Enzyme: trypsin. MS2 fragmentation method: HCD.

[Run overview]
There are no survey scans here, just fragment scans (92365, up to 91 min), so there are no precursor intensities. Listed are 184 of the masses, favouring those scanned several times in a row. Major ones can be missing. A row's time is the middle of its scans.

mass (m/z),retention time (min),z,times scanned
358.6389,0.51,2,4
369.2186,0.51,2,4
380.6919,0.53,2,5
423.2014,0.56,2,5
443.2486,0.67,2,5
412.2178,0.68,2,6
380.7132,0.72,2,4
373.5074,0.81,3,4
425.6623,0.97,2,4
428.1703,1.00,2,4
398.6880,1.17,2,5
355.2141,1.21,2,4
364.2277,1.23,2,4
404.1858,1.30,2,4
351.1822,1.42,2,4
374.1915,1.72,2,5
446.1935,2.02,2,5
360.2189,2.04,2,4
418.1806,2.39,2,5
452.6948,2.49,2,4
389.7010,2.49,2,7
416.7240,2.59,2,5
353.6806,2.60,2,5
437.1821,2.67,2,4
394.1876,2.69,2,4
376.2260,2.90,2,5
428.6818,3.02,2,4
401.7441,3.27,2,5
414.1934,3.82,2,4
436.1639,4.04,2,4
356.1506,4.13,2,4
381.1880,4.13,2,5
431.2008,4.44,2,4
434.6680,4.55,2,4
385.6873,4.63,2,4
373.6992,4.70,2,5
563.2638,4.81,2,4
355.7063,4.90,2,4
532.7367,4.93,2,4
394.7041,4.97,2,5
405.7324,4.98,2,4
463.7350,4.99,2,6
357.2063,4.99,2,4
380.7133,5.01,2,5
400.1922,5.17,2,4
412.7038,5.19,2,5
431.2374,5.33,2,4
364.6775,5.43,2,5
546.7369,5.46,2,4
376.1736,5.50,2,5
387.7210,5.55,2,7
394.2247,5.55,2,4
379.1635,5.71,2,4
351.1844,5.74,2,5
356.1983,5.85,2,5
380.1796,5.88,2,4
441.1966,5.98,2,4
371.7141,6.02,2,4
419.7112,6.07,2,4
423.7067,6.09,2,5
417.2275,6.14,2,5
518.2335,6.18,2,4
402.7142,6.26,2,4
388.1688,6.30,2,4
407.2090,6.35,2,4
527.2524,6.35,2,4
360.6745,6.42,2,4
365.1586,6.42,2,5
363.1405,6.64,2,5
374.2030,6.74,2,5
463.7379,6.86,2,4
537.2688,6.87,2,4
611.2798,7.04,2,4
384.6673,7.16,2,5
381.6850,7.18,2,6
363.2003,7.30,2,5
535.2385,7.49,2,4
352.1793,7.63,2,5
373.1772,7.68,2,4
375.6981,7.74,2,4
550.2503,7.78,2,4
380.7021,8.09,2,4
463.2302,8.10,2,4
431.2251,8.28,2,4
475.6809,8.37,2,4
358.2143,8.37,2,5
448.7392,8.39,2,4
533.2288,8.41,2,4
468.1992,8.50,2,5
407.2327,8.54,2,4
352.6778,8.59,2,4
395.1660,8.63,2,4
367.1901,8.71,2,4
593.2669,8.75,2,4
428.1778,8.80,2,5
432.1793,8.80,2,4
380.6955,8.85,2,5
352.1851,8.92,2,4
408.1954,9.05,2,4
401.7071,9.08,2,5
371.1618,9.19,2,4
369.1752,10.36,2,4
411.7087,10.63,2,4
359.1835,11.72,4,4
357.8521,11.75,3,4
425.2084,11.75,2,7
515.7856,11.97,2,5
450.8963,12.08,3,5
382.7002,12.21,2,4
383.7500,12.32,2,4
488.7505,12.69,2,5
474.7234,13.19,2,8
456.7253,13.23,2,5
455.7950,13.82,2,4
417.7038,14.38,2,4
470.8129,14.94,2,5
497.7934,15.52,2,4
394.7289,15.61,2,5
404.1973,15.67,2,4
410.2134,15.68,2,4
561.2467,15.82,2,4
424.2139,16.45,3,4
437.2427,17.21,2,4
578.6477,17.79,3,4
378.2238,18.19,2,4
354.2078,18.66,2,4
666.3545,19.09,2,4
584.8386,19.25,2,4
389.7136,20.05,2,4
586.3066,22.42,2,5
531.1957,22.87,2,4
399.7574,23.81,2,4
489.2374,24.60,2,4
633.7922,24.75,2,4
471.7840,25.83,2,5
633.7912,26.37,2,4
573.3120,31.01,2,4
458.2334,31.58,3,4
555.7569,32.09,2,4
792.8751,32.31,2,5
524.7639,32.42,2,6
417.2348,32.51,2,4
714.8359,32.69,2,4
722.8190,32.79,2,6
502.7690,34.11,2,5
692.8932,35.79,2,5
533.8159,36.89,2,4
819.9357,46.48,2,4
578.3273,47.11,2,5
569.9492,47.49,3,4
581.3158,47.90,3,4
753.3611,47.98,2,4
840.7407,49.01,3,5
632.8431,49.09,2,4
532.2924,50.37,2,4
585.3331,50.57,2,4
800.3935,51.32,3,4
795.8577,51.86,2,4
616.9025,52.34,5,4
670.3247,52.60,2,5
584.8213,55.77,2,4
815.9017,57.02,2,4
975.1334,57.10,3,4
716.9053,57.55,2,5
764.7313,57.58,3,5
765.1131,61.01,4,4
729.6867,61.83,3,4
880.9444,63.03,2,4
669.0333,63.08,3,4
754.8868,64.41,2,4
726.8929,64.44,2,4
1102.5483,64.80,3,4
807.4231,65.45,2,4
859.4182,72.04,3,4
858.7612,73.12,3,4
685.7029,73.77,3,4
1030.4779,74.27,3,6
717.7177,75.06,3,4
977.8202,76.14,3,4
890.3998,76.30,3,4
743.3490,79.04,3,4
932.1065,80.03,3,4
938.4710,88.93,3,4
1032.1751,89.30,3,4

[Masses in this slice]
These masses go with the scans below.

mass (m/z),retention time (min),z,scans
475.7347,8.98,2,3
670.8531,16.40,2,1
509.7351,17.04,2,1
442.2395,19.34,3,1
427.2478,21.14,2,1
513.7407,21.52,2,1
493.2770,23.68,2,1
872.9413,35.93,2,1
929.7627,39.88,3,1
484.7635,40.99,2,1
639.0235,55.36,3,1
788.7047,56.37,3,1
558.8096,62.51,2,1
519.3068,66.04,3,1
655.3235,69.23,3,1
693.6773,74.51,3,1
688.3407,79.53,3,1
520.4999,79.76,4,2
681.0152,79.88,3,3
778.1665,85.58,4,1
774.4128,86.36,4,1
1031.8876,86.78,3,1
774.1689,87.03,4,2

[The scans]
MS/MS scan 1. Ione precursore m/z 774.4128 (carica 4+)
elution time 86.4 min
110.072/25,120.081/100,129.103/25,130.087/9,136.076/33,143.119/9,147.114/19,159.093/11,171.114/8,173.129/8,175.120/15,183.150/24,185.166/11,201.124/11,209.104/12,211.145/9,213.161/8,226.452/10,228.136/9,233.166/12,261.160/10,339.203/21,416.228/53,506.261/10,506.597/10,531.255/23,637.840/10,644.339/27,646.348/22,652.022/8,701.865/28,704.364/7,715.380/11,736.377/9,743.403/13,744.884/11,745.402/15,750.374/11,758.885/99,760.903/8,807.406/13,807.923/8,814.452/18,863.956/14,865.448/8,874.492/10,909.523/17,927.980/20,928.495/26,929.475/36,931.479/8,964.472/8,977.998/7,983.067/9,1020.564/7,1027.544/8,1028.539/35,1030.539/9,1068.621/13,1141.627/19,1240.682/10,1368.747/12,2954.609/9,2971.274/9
Fragment matches:
175.120	y_1
416.228	y_4
531.255	y_5
644.339	y_6
743.403	y_7
814.452	y_8
929.475	y_9
1028.539	y_10
1141.627	y_11
1240.682	y_12
1368.747	y_13
209.104	b_2
637.840	b_11^2
701.865	b_12^2
758.885	b_13^2
506.261	b_13^3
807.406	b_14^2
863.956	b_15^2
927.980	b_16^2
652.022	b_17^3
750.374	b_13-NH3^2
143.119	internal AV-CO
171.114	internal AV
183.150	internal PI-CO
185.166	internal VI-CO
211.145	internal PI
213.161	internal VI
228.136	internal QV
339.203	internal PIQ
110.072	imm. H
506.597	b_13^3 M+1
Candidate sequences:
* HAMEIIHLLTDQNPIQVIVDAVIN[+0.9840]SGPR, 99%

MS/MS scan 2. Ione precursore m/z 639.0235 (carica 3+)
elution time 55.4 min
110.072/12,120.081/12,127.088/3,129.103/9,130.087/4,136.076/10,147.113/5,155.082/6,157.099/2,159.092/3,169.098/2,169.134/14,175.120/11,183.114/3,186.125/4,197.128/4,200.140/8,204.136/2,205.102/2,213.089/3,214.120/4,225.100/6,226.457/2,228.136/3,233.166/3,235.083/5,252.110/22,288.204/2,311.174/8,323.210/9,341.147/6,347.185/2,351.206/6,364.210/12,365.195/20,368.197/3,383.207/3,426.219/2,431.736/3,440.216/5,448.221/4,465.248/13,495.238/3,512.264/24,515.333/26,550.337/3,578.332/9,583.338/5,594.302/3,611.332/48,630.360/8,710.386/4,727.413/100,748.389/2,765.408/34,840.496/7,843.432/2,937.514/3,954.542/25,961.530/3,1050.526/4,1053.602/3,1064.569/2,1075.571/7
Fragment matches:
175.120	y_1
288.204	y_2
515.333	y_4
630.360	y_5
727.413	y_6
364.210	y_6^2
840.496	y_7
954.542	y_8
1053.602	y_9
252.110	b_2
365.195	b_3
512.264	b_4
611.332	b_5
765.408	b_7
383.207	b_7^2
431.736	b_8^2
961.530	b_9
1075.571	b_10
710.386	y_6-NH3
937.514	y_8-NH3
235.083	b_2-NH3
347.185	b_3-H2O
495.238	b_4-NH3
594.302	b_5-NH3
583.338	a_5
127.088	internal PG-CO
155.082	internal PG
169.134	internal VP-CO
186.125	internal VN-CO
197.128	internal VP
200.140	internal NI-CO
213.089	internal PD
214.120	internal VN
228.136	internal NI
311.174	internal PVN
341.147	internal PDQ
351.206	internal VPGP
368.197	internal GPVN
440.216	internal NIPD
465.248	internal PGPVN
578.332	internal PGPVNI
110.072	imm. H
120.081	imm. F
Candidate sequences:
* NHLFVPGPVNIPDQVIR, 99%

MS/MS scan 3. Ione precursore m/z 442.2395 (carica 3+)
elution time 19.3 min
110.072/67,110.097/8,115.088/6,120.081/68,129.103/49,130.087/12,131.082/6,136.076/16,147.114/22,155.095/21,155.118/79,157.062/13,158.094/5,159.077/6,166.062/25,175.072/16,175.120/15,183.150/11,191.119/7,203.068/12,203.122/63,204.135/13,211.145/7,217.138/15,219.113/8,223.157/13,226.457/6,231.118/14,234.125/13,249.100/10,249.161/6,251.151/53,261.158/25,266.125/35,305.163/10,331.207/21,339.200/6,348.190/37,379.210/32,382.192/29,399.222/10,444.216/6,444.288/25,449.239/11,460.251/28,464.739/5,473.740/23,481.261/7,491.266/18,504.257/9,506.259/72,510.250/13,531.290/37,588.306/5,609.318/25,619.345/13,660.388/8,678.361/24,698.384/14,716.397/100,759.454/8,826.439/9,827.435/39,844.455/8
Fragment matches:
147.114	y_1
204.135	y_2
261.158	y_3
131.082	y_3^2
348.190	y_4
449.239	y_5
506.259	y_6
619.345	y_7
716.397	y_8
844.455	y_9
491.266	y_10^2
231.118	b_2
481.261	b_4
609.318	b_5
305.163	b_5^2
129.103	y_1-H2O
130.087	y_1-NH3
698.384	y_8-H2O
826.439	y_9-H2O
827.435	y_9-NH3
203.122	a_2
159.077	internal GT
183.150	internal PL-CO
211.145	internal PL
223.157	internal IH-CO
251.151	internal IH
266.125	internal HQ
379.210	internal IHQ
382.192	internal MIH
510.250	internal MIHQ
110.072	imm. H
Candidate sequences:
* VMIHQPLGTSGGK, 99%

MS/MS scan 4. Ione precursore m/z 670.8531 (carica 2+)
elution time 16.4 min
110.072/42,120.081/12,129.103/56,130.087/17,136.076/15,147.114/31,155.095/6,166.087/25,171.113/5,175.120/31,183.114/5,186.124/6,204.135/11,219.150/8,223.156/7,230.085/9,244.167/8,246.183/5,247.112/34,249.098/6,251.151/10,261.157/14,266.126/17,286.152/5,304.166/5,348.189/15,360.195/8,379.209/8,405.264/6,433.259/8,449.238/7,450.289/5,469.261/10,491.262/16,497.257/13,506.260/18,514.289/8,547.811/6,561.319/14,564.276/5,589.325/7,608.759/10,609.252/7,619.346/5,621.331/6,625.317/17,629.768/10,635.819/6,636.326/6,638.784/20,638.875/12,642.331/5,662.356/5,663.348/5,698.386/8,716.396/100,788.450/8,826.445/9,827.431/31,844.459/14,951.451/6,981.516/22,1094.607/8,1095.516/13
Against scan 3, this peptide measures about 15.99 Da heavier. Shared peaks include scan 3's y_3, y_4, y_5, y_6, y_7, y_8, y_9 and y_10^2. Moved by the same mass: that scan's b_2 to 247.112, b_4 to 497.257, b_5 to 625.317.
Fragment matches:
147.114	y_1
204.135	y_2
261.157	y_3
348.189	y_4
449.238	y_5
506.260	y_6
619.346	y_7
716.396	y_8
844.459	y_9
981.516	y_10
491.262	y_10^2
1094.607	y_11
247.112	b_2
360.195	b_3
497.257	b_4
625.317	b_5
129.103	y_1-H2O
130.087	y_1-NH3
186.124	y_2-H2O
698.386	y_8-H2O
826.445	y_9-H2O
827.431	y_9-NH3
183.114	b_2-CH4SO
433.259	b_4-CH4SO
561.319	b_5-CH4SO
469.261	a_4
171.113	internal LG
223.156	internal IH-CO
251.151	internal IH
266.126	internal HQ
379.209	internal IHQ
110.072	imm. H
Candidate sequences:
* VM[+15.9949]IHQPLGTSGGK, 99%

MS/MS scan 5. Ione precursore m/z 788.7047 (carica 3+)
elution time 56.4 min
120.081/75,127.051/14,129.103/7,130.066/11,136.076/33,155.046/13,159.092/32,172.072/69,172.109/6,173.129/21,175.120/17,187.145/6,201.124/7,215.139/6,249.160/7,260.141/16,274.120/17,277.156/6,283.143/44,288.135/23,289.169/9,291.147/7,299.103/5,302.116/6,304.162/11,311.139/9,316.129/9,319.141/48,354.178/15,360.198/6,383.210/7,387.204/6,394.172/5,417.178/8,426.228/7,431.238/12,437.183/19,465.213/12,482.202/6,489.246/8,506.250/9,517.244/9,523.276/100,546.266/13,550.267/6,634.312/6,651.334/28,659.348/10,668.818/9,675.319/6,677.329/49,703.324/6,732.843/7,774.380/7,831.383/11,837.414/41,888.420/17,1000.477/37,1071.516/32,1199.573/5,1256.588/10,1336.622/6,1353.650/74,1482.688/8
Fragment matches:
175.120	y_1
523.276	y_4
651.334	y_5
837.414	y_6
1000.477	y_7
1071.516	y_8
1199.573	y_9
1256.588	y_10
1353.650	y_11
677.329	y_11^2
1482.688	y_12
172.072	b_2
319.141	b_3
482.202	b_4
506.250	y_4-NH3
634.312	y_5-NH3
1336.622	y_11-NH3
668.818	y_11-NH3^2
732.843	y_12-H2O^2
155.046	b_2-NH3
302.116	b_3-NH3
291.147	a_3
187.145	internal LT-CO
215.139	internal LT
249.160	internal YL-CO
260.141	internal TW-CO
277.156	internal YL
283.143	internal PGQ
288.135	internal TW
311.139	internal FY
316.129	internal WE
354.178	internal PGQA
417.178	internal TWE
517.244	internal PGQAY
703.324	internal PGQAYW
120.081	imm. F
136.076	imm. Y
159.092	imm. W
Candidate sequences:
* GNFYLTWEPGQAYWQPHNR, 99%

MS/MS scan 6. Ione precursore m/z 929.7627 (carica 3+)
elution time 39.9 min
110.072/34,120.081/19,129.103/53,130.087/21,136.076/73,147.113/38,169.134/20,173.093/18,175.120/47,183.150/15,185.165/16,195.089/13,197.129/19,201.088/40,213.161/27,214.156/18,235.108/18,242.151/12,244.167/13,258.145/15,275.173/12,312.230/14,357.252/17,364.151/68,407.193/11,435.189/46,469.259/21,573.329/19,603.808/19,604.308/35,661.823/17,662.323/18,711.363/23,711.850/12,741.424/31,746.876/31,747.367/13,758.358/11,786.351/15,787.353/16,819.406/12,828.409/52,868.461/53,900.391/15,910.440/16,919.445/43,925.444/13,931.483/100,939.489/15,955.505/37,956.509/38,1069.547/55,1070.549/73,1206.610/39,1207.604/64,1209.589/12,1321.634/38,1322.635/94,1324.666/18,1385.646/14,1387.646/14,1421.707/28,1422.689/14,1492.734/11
Fragment matches:
147.113	y_1
573.329	y_5
741.424	y_7
201.088	b_2
129.103	y_1-H2O
130.087	y_1-NH3
819.406	y_18-NH3^2
173.093	a_2
Candidate sequences:
* AEESNEASLDSN[+0.9840]GSAPVASTGAPAPETVK, 45%
* AEESN[+0.9840]EASLDSNGSAPVASTGAPAPETVK, 10%

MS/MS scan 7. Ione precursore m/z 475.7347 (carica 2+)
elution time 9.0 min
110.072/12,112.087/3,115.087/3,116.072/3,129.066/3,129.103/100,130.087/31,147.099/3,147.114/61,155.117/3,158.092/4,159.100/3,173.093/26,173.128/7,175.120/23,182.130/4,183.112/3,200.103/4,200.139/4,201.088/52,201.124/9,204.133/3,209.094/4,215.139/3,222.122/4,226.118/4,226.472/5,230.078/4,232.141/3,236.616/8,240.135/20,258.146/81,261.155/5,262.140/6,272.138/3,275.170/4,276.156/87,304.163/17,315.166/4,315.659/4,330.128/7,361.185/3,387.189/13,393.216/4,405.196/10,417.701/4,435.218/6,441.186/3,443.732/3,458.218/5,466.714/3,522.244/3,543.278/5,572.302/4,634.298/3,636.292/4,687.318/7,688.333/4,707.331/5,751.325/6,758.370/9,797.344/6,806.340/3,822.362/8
Fragment matches:
147.114	y_1
261.155	y_2
636.292	y_5
751.325	y_6
822.362	y_7
200.139	b_2
315.166	b_3
543.278	b_5
272.138	b_5^2
129.103	y_1-H2O
130.087	y_1-NH3
572.302	y_5-CH4SO
758.370	y_7-CH4SO
182.130	b_2-H2O
183.112	b_2-NH3
443.732	precursor-CH4SO^2
Candidate sequences:
* KADIDM[+15.9949]NK, 99%

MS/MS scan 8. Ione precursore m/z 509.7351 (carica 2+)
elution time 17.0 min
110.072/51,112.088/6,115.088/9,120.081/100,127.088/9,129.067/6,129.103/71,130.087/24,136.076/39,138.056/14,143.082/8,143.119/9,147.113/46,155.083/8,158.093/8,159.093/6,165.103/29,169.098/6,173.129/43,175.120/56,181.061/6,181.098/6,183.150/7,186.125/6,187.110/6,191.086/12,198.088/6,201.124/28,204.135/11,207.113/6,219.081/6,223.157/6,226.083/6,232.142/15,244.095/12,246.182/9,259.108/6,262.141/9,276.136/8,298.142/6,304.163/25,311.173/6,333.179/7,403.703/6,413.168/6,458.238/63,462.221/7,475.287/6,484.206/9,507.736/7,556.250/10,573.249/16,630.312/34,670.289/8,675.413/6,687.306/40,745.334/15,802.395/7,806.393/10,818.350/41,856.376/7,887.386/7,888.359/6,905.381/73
Fragment matches:
175.120	y_1
304.163	y_2
458.238	y_4
687.306	y_6
818.350	y_7
905.381	y_8
201.124	b_2
158.093	y_1-NH3
888.359	y_8-NH3
173.129	a_2
112.088	imm. R-NH3
Candidate sequences:
* ISMNDGPER, 99%

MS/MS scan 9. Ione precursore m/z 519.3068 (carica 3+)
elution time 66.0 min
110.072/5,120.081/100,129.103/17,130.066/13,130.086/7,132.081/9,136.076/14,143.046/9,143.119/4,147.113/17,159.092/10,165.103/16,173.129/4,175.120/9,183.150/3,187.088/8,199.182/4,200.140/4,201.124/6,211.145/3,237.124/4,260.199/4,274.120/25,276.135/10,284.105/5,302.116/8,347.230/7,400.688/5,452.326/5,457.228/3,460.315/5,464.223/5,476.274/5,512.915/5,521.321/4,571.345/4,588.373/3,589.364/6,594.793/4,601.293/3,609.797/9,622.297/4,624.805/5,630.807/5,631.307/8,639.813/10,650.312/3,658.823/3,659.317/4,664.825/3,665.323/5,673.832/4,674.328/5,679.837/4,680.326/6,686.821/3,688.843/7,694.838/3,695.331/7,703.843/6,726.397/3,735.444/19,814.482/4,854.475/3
Fragment matches:
147.113	y_1
260.199	y_2
476.274	y_4
589.364	y_5
452.326	b_4
854.475	b_7
129.103	y_1-H2O
130.086	y_1-NH3
571.345	y_5-H2O
159.092	imm. W
Candidate sequences:
* KPILWTDLLDTIK, 90%
Further peaks fit a co-eluting peptide: DWFQLSLK/2 at m/z 518.78, with b_2 302.116, y_3 347.230, y_4 460.315, y_5 588.373, y_6 735.444

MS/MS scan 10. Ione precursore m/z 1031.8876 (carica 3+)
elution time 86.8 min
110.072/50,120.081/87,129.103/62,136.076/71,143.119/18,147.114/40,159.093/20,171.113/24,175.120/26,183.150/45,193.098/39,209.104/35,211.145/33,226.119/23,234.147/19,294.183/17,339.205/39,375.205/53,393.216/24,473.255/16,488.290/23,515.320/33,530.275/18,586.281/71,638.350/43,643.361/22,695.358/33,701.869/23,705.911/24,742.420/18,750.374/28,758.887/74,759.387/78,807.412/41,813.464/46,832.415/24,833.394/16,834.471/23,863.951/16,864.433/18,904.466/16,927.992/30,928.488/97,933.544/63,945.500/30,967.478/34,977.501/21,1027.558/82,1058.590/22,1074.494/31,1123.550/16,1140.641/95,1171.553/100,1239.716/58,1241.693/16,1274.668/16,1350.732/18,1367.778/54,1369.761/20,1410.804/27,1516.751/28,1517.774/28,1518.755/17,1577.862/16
Relative to scan 1, the neutral mass is about 0.98 Da lighter. The peaks in common include that scan's b_2, b_12^2, b_13^2, b_14^2, b_15^2, b_16^2 and y_1. Shifted by that mass: scan 1's y_5 to 530.275, y_6 to 643.361, y_7 to 742.420, y_8 to 813.464, y_9 to 928.488.
Fragment matches:
175.120	y_1
530.275	y_5
643.361	y_6
742.420	y_7
813.464	y_8
928.488	y_9
1027.558	y_10
1140.641	y_11
1239.716	y_12
1367.778	y_13
209.104	b_2
695.358	b_6
832.415	b_7
945.500	b_8
473.255	b_8^2
1058.590	b_9
1274.668	b_11
701.869	b_12^2
1516.751	b_13
758.887	b_13^2
807.412	b_14^2
863.951	b_15^2
927.992	b_16^2
977.501	b_17^2
1350.732	y_13-NH3
750.374	b_13-NH3^2
143.119	internal AV-CO
171.113	internal AV
183.150	internal PI-CO
211.145	internal PI
339.205	internal PIQ
110.072	imm. H
759.387	b_13^2 M+1
Candidate sequences:
* HAMEIIHLLTDQNPIQVIVDAVINSGPR, 99%

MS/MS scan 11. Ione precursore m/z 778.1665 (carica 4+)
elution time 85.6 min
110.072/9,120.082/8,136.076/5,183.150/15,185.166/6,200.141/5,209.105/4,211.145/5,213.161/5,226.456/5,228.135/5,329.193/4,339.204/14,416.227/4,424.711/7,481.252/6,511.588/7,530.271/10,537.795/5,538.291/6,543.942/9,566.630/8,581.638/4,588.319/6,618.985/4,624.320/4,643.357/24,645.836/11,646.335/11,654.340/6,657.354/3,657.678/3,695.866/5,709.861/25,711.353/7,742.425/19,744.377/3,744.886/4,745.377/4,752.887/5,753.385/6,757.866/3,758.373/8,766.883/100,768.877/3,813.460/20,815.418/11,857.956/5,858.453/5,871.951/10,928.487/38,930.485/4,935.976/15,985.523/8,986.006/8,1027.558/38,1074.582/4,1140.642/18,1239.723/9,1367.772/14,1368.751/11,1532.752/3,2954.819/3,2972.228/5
Compared with scan 10, the neutral mass is about 16.00 Da heavier. Shared peaks include scan 10's y_6, y_7, y_8, y_9, y_10, y_11, y_12 and y_13. Shifted by that mass, divided by the ion's charge: scan 10's b_6 to 711.353, b_8^2 to 481.252, b_9 to 1074.582, b_12^2 to 709.861, b_13 to 1532.752.
Fragment matches:
329.193	y_3
416.227	y_4
530.271	y_5
643.357	y_6
742.425	y_7
813.460	y_8
928.487	y_9
1027.558	y_10
1140.642	y_11
1239.723	y_12
1367.772	y_13
209.105	b_2
711.353	b_6
424.711	b_7^2
481.252	b_8^2
1074.582	b_9
537.795	b_9^2
588.319	b_10^2
645.836	b_11^2
709.861	b_12^2
1532.752	b_13
766.883	b_13^2
511.588	b_13^3
815.418	b_14^2
543.942	b_14^3
871.951	b_15^2
581.638	b_15^3
935.976	b_16^2
624.320	b_16^3
985.523	b_17^2
657.354	b_17^3
1368.751	y_25-H2O^2
758.373	b_13-NH3^2
183.150	internal PI-CO
185.166	internal VI-CO
200.141	internal QV-CO
211.145	internal PI
213.161	internal VI
228.135	internal QV
339.204	internal PIQ
110.072	imm. H
538.291	b_9^2 M+1
646.335	b_11^2 M+1
Candidate sequences:
* HAM[+15.9949]EIIHLLTDQNPIQVIVDAVINSGPR, 99%

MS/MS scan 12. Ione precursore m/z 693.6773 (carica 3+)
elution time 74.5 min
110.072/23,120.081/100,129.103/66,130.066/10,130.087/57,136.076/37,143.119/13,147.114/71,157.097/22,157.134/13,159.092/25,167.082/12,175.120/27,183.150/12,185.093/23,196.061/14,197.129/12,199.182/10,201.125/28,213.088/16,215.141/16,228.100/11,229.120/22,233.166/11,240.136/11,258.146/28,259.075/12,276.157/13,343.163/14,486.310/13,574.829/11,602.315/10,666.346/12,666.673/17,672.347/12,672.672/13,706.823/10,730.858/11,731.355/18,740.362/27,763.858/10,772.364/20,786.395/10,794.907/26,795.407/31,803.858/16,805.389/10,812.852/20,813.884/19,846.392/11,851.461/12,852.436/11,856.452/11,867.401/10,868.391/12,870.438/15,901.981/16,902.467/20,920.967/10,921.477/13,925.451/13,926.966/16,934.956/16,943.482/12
Fragment matches:
147.114	y_1
276.157	y_2
574.829	y_9^2
794.907	y_13^2
851.461	y_14^2
901.981	y_15^2
772.364	b_13^2
129.103	y_1-H2O
130.087	y_1-NH3
258.146	y_2-H2O
130.066	y_2-NH3^2
786.395	y_13-NH3^2
213.088	b_2-CH4SO
259.075	b_2-H2O
763.858	b_13-NH3^2
672.347	precursor-CH4SO^3
120.081	imm. F
795.407	y_13^2 M+1
Candidate sequences:
* EM[+15.9949]TLGFVDLLRDDFIEK plus a sodium ion in place of a proton (+21.982 Da), site not determined, 40%

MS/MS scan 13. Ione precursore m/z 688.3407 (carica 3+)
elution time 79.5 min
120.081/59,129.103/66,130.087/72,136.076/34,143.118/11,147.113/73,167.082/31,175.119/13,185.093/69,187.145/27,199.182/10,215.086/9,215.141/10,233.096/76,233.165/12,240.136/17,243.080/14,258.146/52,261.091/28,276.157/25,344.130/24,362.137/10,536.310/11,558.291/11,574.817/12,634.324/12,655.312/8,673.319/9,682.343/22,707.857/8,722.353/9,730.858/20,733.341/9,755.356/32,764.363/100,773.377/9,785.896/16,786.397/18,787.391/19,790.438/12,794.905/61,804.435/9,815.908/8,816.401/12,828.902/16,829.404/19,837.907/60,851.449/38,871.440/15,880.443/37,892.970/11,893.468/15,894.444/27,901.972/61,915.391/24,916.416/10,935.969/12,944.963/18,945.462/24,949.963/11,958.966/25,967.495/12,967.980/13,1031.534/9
Fragment matches:
147.113	y_1
276.157	y_2
536.310	y_4
574.817	y_9^2
794.905	y_13^2
851.449	y_14^2
901.972	y_15^2
967.495	y_16^2
261.091	b_2
362.137	b_3
915.391	b_8
764.363	b_13^2
894.444	b_15^2
958.966	b_16^2
129.103	y_1-H2O
130.087	y_1-NH3
258.146	y_2-H2O
634.324	y_10-H2O^2
785.896	y_13-H2O^2
786.397	y_13-NH3^2
892.970	y_15-H2O^2
243.080	b_2-H2O
344.130	b_3-H2O
755.356	b_13-H2O^2
949.963	b_16-H2O^2
233.096	a_2
682.343	precursor-H2O^3
187.145	internal TL-CO
215.141	internal TL
120.081	imm. F
893.468	y_15-H2O^2 M+1
Candidate sequences:
* EMTLGFVDLLRDDFIEK with a sodium ion in place of a proton (+21.982 Da); the site is not settled, 90%

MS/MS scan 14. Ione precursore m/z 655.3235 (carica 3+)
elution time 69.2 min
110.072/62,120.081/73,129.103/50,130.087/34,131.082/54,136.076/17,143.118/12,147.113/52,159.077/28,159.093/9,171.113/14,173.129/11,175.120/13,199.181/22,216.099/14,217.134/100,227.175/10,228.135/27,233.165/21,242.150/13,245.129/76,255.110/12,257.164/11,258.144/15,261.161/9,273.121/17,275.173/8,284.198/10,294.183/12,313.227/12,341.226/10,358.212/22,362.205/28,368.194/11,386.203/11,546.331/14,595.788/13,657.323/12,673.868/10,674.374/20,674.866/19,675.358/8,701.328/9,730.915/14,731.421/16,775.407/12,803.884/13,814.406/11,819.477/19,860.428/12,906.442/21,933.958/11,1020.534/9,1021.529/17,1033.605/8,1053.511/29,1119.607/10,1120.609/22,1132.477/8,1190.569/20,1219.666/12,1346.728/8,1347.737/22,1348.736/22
Fragment matches:
147.113	y_1
275.173	y_2
362.205	y_3
546.331	y_5
775.407	y_7
906.442	y_8
1053.511	y_9
1190.569	y_10
595.788	y_10^2
803.884	y_14^2
860.428	y_15^2
933.958	y_16^2
245.129	b_2
358.212	b_3
129.103	y_1-H2O
130.087	y_1-NH3
257.164	y_2-H2O
258.144	y_2-NH3
657.323	b_6-H2O
217.134	a_2
216.099	internal SQ
233.165	internal FI-CO
261.161	internal FI
110.072	imm. H
120.081	imm. F
Candidate sequences:
* PFITDTVHFMNDAISQK, 99%

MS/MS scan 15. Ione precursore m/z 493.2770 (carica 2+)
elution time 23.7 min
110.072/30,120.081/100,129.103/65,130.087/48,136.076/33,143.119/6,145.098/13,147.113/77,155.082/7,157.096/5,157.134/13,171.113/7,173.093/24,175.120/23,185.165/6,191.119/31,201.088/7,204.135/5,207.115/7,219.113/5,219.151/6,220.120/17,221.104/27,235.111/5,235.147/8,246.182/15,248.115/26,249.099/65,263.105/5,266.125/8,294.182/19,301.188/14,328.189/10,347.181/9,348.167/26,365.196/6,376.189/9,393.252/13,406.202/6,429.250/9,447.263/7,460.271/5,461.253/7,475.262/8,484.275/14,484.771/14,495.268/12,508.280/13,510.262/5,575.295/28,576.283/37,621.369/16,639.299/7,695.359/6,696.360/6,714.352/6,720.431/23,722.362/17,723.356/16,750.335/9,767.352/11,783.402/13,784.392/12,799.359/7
Fragment matches:
147.113	y_1
246.182	y_2
393.252	y_3
508.280	y_4
621.369	y_5
720.431	y_6
429.250	y_7^2
266.125	b_2
365.196	b_3
129.103	y_1-H2O
130.087	y_1-NH3
248.115	b_2-H2O
249.099	b_2-NH3
347.181	b_3-H2O
348.167	b_3-NH3
460.271	b_4-H2O
461.253	b_4-NH3
575.295	b_5-H2O
576.283	b_5-NH3
722.362	b_6-H2O
723.356	b_6-NH3
484.275	precursor-H2O^2
484.771	precursor-NH3^2
235.111	internal DF-CO
263.105	internal DF
328.189	internal VID
376.189	internal IDF
110.072	imm. H
120.081	imm. F
Candidate sequences:
* QHVIDFVK, 99%

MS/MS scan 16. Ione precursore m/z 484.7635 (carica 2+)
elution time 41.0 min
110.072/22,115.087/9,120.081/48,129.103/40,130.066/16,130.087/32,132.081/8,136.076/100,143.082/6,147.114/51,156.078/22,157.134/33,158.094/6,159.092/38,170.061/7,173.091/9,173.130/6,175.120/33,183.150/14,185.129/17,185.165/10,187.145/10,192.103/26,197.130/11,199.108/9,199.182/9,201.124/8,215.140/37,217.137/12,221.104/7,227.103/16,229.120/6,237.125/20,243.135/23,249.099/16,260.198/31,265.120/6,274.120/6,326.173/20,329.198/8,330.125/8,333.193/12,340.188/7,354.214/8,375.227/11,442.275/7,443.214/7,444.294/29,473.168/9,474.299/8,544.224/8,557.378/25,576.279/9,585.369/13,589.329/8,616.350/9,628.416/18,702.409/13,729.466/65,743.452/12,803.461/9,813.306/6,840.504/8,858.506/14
Fragment matches:
147.114	y_1
249.099	b_2
576.279	b_5
129.103	y_1-H2O
130.087	y_1-NH3
702.409	y_6-H2O
221.104	a_2
110.072	imm. H
120.081	imm. F
Candidate sequences:
* [-17.0265]-QHVIDFVK, 90%

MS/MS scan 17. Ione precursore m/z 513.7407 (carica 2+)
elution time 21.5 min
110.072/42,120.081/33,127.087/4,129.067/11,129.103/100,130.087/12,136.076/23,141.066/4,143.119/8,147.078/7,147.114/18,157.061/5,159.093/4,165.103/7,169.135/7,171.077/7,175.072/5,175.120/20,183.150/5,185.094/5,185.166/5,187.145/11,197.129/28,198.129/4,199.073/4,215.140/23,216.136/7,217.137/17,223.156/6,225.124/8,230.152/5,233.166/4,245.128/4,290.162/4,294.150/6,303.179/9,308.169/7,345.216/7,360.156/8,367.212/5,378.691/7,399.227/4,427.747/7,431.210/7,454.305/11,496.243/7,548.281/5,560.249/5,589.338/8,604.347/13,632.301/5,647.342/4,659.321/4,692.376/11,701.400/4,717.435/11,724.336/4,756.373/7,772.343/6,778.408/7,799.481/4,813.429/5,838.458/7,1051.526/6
Fragment matches:
175.120	y_1
647.342	y_5
199.073	b_2-H2O
136.076	imm. Y
Candidate sequences:
* TDYTLEER, 90%

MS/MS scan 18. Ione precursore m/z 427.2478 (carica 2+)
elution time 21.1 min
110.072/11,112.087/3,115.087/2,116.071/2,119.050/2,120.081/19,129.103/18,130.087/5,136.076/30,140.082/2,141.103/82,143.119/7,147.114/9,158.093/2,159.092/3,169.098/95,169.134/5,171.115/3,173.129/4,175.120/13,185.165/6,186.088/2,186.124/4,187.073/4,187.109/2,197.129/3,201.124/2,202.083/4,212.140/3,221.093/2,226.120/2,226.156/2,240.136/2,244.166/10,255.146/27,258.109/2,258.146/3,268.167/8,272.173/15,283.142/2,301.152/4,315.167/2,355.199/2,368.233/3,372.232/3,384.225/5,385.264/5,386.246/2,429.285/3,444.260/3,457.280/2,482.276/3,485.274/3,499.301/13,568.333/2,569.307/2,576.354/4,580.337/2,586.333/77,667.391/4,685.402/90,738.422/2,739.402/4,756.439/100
Fragment matches:
175.120	y_1
272.173	y_2
499.301	y_4
586.333	y_5
685.402	y_6
756.439	y_7
169.098	b_2
268.167	b_3
355.199	b_4
158.093	y_1-NH3
255.146	y_2-NH3
368.233	y_3-NH3
482.276	y_4-NH3
569.307	y_5-NH3
667.391	y_6-H2O
738.422	y_7-H2O
141.103	a_2
143.119	internal AV-CO
171.115	internal AV
187.109	internal VS
202.083	internal SN
240.136	internal AVS-H2O
258.146	internal AVS
283.142	internal VSN-H2O
301.152	internal VSN
315.167	internal SNL
112.087	imm. R-NH3
Candidate sequences:
* PAVSNLPR, 99%

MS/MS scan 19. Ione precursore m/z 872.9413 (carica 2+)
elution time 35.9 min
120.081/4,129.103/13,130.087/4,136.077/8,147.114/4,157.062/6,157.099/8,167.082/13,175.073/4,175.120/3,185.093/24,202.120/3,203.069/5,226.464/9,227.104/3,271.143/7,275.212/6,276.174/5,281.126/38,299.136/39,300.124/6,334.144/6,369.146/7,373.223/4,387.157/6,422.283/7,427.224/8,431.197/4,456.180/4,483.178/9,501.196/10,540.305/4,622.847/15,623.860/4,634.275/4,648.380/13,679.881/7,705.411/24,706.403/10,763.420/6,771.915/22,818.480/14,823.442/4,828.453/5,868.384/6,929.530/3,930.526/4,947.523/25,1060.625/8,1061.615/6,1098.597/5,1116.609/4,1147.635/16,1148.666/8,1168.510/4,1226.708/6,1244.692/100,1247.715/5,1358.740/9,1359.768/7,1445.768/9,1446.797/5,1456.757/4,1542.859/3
Fragment matches:
147.114	y_1
275.212	y_2
422.283	y_3
648.380	y_5
705.411	y_6
818.480	y_7
947.523	y_8
1060.625	y_9
1147.635	y_10
1244.692	y_11
622.847	y_11^2
1358.740	y_12
679.881	y_12^2
1445.768	y_13
1542.859	y_14
771.915	y_14^2
203.069	b_2
300.124	b_3
387.157	b_4
501.196	b_5
129.103	y_1-H2O
130.087	y_1-NH3
929.530	y_8-H2O
1226.708	y_11-H2O
763.420	y_14-NH3^2
369.146	b_4-H2O
483.178	b_5-H2O
175.073	a_2
157.099	internal PS-CO
167.082	internal PS-H2O
185.093	internal PS
227.104	internal PE
276.174	internal FK
281.126	internal PSN-H2O
299.136	internal PSN
427.224	internal PSIE
431.197	internal GPEF
540.305	internal PSIEL
120.081	imm. F
930.526	y_8-H2O M+1
Candidate sequences:
* SN[+0.9840]PSNPSIELGPEFKK, 98%

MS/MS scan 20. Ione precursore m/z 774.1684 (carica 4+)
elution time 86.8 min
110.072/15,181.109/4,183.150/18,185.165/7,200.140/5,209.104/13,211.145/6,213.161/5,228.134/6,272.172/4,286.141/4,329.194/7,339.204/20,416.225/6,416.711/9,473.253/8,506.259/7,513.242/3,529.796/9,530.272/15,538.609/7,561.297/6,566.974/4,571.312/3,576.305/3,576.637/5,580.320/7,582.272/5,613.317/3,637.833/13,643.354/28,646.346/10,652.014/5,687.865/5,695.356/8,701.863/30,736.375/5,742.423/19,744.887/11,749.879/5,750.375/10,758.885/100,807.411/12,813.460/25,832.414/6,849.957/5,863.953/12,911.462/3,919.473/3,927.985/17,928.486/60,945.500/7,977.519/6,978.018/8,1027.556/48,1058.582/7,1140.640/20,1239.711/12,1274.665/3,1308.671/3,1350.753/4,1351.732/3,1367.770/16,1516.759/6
The same neutral mass as scan 10, in a different charge state and at about the same time. The peaks in common include that scan's y_6, y_7, y_8, y_9, y_10, y_11, y_12 and y_13.
Fragment matches:
272.172	y_2
329.194	y_3
416.225	y_4
530.272	y_5
643.354	y_6
742.423	y_7
813.460	y_8
928.486	y_9
1027.556	y_10
1140.640	y_11
1239.711	y_12
1367.770	y_13
209.104	b_2
582.272	b_5
695.356	b_6
832.414	b_7
416.711	b_7^2
945.500	b_8
473.253	b_8^2
1058.582	b_9
529.796	b_9^2
580.320	b_10^2
1274.665	b_11
637.833	b_11^2
701.863	b_12^2
1516.759	b_13
758.885	b_13^2
506.259	b_13^3
807.411	b_14^2
538.609	b_14^3
863.953	b_15^2
576.305	b_15^3
927.985	b_16^2
977.519	b_17^2
652.014	b_17^3
513.242	y_5-NH3
911.462	y_9-NH3
1350.753	y_13-NH3
571.312	b_10-H2O^2
749.879	b_13-H2O^2
750.375	b_13-NH3^2
919.473	b_16-NH3^2
181.109	a_2
183.150	internal PI-CO
185.165	internal VI-CO
200.140	internal QV-CO
211.145	internal PI
213.161	internal VI
228.134	internal QV
286.141	internal VDA
339.204	internal PIQ
110.072	imm. H
576.637	b_15^3 M+1
978.018	b_17^2 M+1
Candidate sequences:
* HAMEIIHLLTDQNPIQVIVDAVINSGPR, 99%

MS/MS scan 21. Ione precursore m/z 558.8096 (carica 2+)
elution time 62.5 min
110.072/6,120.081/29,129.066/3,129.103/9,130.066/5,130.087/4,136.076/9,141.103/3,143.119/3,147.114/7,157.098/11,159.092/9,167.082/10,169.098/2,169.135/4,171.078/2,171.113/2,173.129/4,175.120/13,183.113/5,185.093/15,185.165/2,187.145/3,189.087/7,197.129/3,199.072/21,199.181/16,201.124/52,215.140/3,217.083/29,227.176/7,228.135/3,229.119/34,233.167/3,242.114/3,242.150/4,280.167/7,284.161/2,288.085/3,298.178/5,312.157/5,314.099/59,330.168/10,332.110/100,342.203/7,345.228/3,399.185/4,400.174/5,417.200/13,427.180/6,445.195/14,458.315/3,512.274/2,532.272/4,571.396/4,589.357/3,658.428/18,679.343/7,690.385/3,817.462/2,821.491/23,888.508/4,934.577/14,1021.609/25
Fragment matches:
147.114	y_1
589.357	y_5
817.462	y_7
888.508	y_8
229.119	b_2
129.103	y_1-H2O
130.087	y_1-NH3
201.124	a_2
Candidate sequences:
* DLADIIEVTK, 50%

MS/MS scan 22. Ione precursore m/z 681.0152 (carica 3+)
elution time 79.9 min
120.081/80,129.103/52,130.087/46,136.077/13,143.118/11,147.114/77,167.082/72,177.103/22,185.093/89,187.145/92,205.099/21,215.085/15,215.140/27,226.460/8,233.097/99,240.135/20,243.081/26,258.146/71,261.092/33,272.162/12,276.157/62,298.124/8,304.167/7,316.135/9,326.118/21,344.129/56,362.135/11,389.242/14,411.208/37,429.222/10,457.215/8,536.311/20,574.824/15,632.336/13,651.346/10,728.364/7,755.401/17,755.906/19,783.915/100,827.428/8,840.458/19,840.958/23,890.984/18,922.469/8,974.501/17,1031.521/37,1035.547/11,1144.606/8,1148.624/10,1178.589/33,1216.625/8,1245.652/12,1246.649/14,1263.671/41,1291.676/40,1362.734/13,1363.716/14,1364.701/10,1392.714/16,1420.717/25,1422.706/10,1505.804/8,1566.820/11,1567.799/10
Relative to scan 13, this peptide measures about 21.98 Da lighter. The peaks in common include that scan's b_2, y_1, y_2, y_4 and y_9^2. Moved by the same mass, divided by the ion's charge: that scan's y_13^2 to 783.915, y_14^2 to 840.458, y_15^2 to 890.984.
Fragment matches:
147.114	y_1
276.157	y_2
389.242	y_3
536.311	y_4
922.469	y_7
1035.547	y_8
574.824	y_9^2
1263.671	y_10
632.336	y_10^2
1362.734	y_11
755.401	y_12^2
1566.820	y_13
783.915	y_13^2
840.458	y_14^2
890.984	y_15^2
261.092	b_2
129.103	y_1-H2O
130.087	y_1-NH3
258.146	y_2-H2O
1245.652	y_10-H2O
1246.649	y_10-NH3
243.081	b_2-H2O
344.129	b_3-H2O
457.215	b_4-H2O
233.097	a_2
177.103	internal GF-CO
187.145	internal TL-CO
205.099	internal GF
215.140	internal TL
272.162	internal TLG
304.167	internal GFV
120.081	imm. F
755.906	y_12^2 M+1
840.958	y_14^2 M+1
Candidate sequences:
* EMTLGFVDLLRDDFIEK, 99%

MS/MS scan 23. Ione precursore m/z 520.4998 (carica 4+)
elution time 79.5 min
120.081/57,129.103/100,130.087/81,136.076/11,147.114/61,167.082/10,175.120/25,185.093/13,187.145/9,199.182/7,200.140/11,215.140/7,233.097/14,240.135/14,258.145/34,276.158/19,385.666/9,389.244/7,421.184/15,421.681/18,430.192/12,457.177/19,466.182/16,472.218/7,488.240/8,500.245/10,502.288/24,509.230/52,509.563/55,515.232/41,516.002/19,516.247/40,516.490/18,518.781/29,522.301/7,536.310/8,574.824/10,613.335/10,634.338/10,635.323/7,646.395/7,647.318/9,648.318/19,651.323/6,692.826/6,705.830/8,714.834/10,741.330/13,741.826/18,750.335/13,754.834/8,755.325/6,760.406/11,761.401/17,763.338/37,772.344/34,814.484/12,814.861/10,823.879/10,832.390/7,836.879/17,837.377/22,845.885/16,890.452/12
Fragment matches:
147.114	y_1
276.158	y_2
389.244	y_3
536.310	y_4
574.824	y_9^2
488.240	y_16^4
714.834	b_12^2
772.344	b_13^2
845.885	b_14^2
129.103	y_1-H2O
130.087	y_1-NH3
258.145	y_2-H2O
648.318	b_11-H2O^2
705.830	b_12-H2O^2
763.338	b_13-H2O^2
836.879	b_14-H2O^2
837.377	b_14-NH3^2
233.097	a_2
516.002	precursor-H2O^4
516.247	precursor-NH3^4
187.145	internal TL-CO
215.140	internal TL
120.081	imm. F
Candidate sequences:
* EMTLGFVDLLRDDFIEK plus a calcium ion in place of two protons (+37.947 Da), site not determined, 40%

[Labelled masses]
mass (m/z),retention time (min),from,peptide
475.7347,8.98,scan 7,KADIDM[+15.9949]NK
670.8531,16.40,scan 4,VM[+15.9949]IHQPLGTSGGK
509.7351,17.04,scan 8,ISMNDGPER
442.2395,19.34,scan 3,VMIHQPLGTSGGK
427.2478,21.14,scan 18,PAVSNLPR
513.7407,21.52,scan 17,TDYTLEER
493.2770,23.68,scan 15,QHVIDFVK
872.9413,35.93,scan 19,SN[+0.9840]PSNPSIELGPEFKK
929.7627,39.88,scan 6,AEESNEASLDSN[+0.9840]GSAPVASTGAPAPETVK (only a guess)
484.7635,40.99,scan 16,[-17.0265]-QHVIDFVK
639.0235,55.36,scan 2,NHLFVPGPVNIPDQVIR
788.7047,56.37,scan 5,GNFYLTWEPGQAYWQPHNR
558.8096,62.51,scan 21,DLADIIEVTK (uncertain)
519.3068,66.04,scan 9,KPILWTDLLDTIK
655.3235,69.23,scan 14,PFITDTVHFMNDAISQK
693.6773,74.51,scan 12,"EM[+15.9949]TLGFVDLLRDDFIEK and a sodium ion in place of a proton (+21.982 Da), position not fixed by the fragments (only a guess)"
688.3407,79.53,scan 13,EMTLGFVDLLRDDFIEK + a sodium ion in place of a proton (+21.982 Da) (site open)
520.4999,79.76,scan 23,EMTLGFVDLLRDDFIEK + a calcium ion in place of two protons (+37.947 Da) (site open) (only a guess)
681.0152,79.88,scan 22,EMTLGFVDLLRDDFIEK
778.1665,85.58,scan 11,HAM[+15.9949]EIIHLLTDQNPIQVIVDAVINSGPR
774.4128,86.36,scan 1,HAMEIIHLLTDQNPIQVIVDAVIN[+0.9840]SGPR
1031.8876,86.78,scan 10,HAMEIIHLLTDQNPIQVIVDAVINSGPR
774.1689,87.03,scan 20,HAMEIIHLLTDQNPIQVIVDAVINSGPR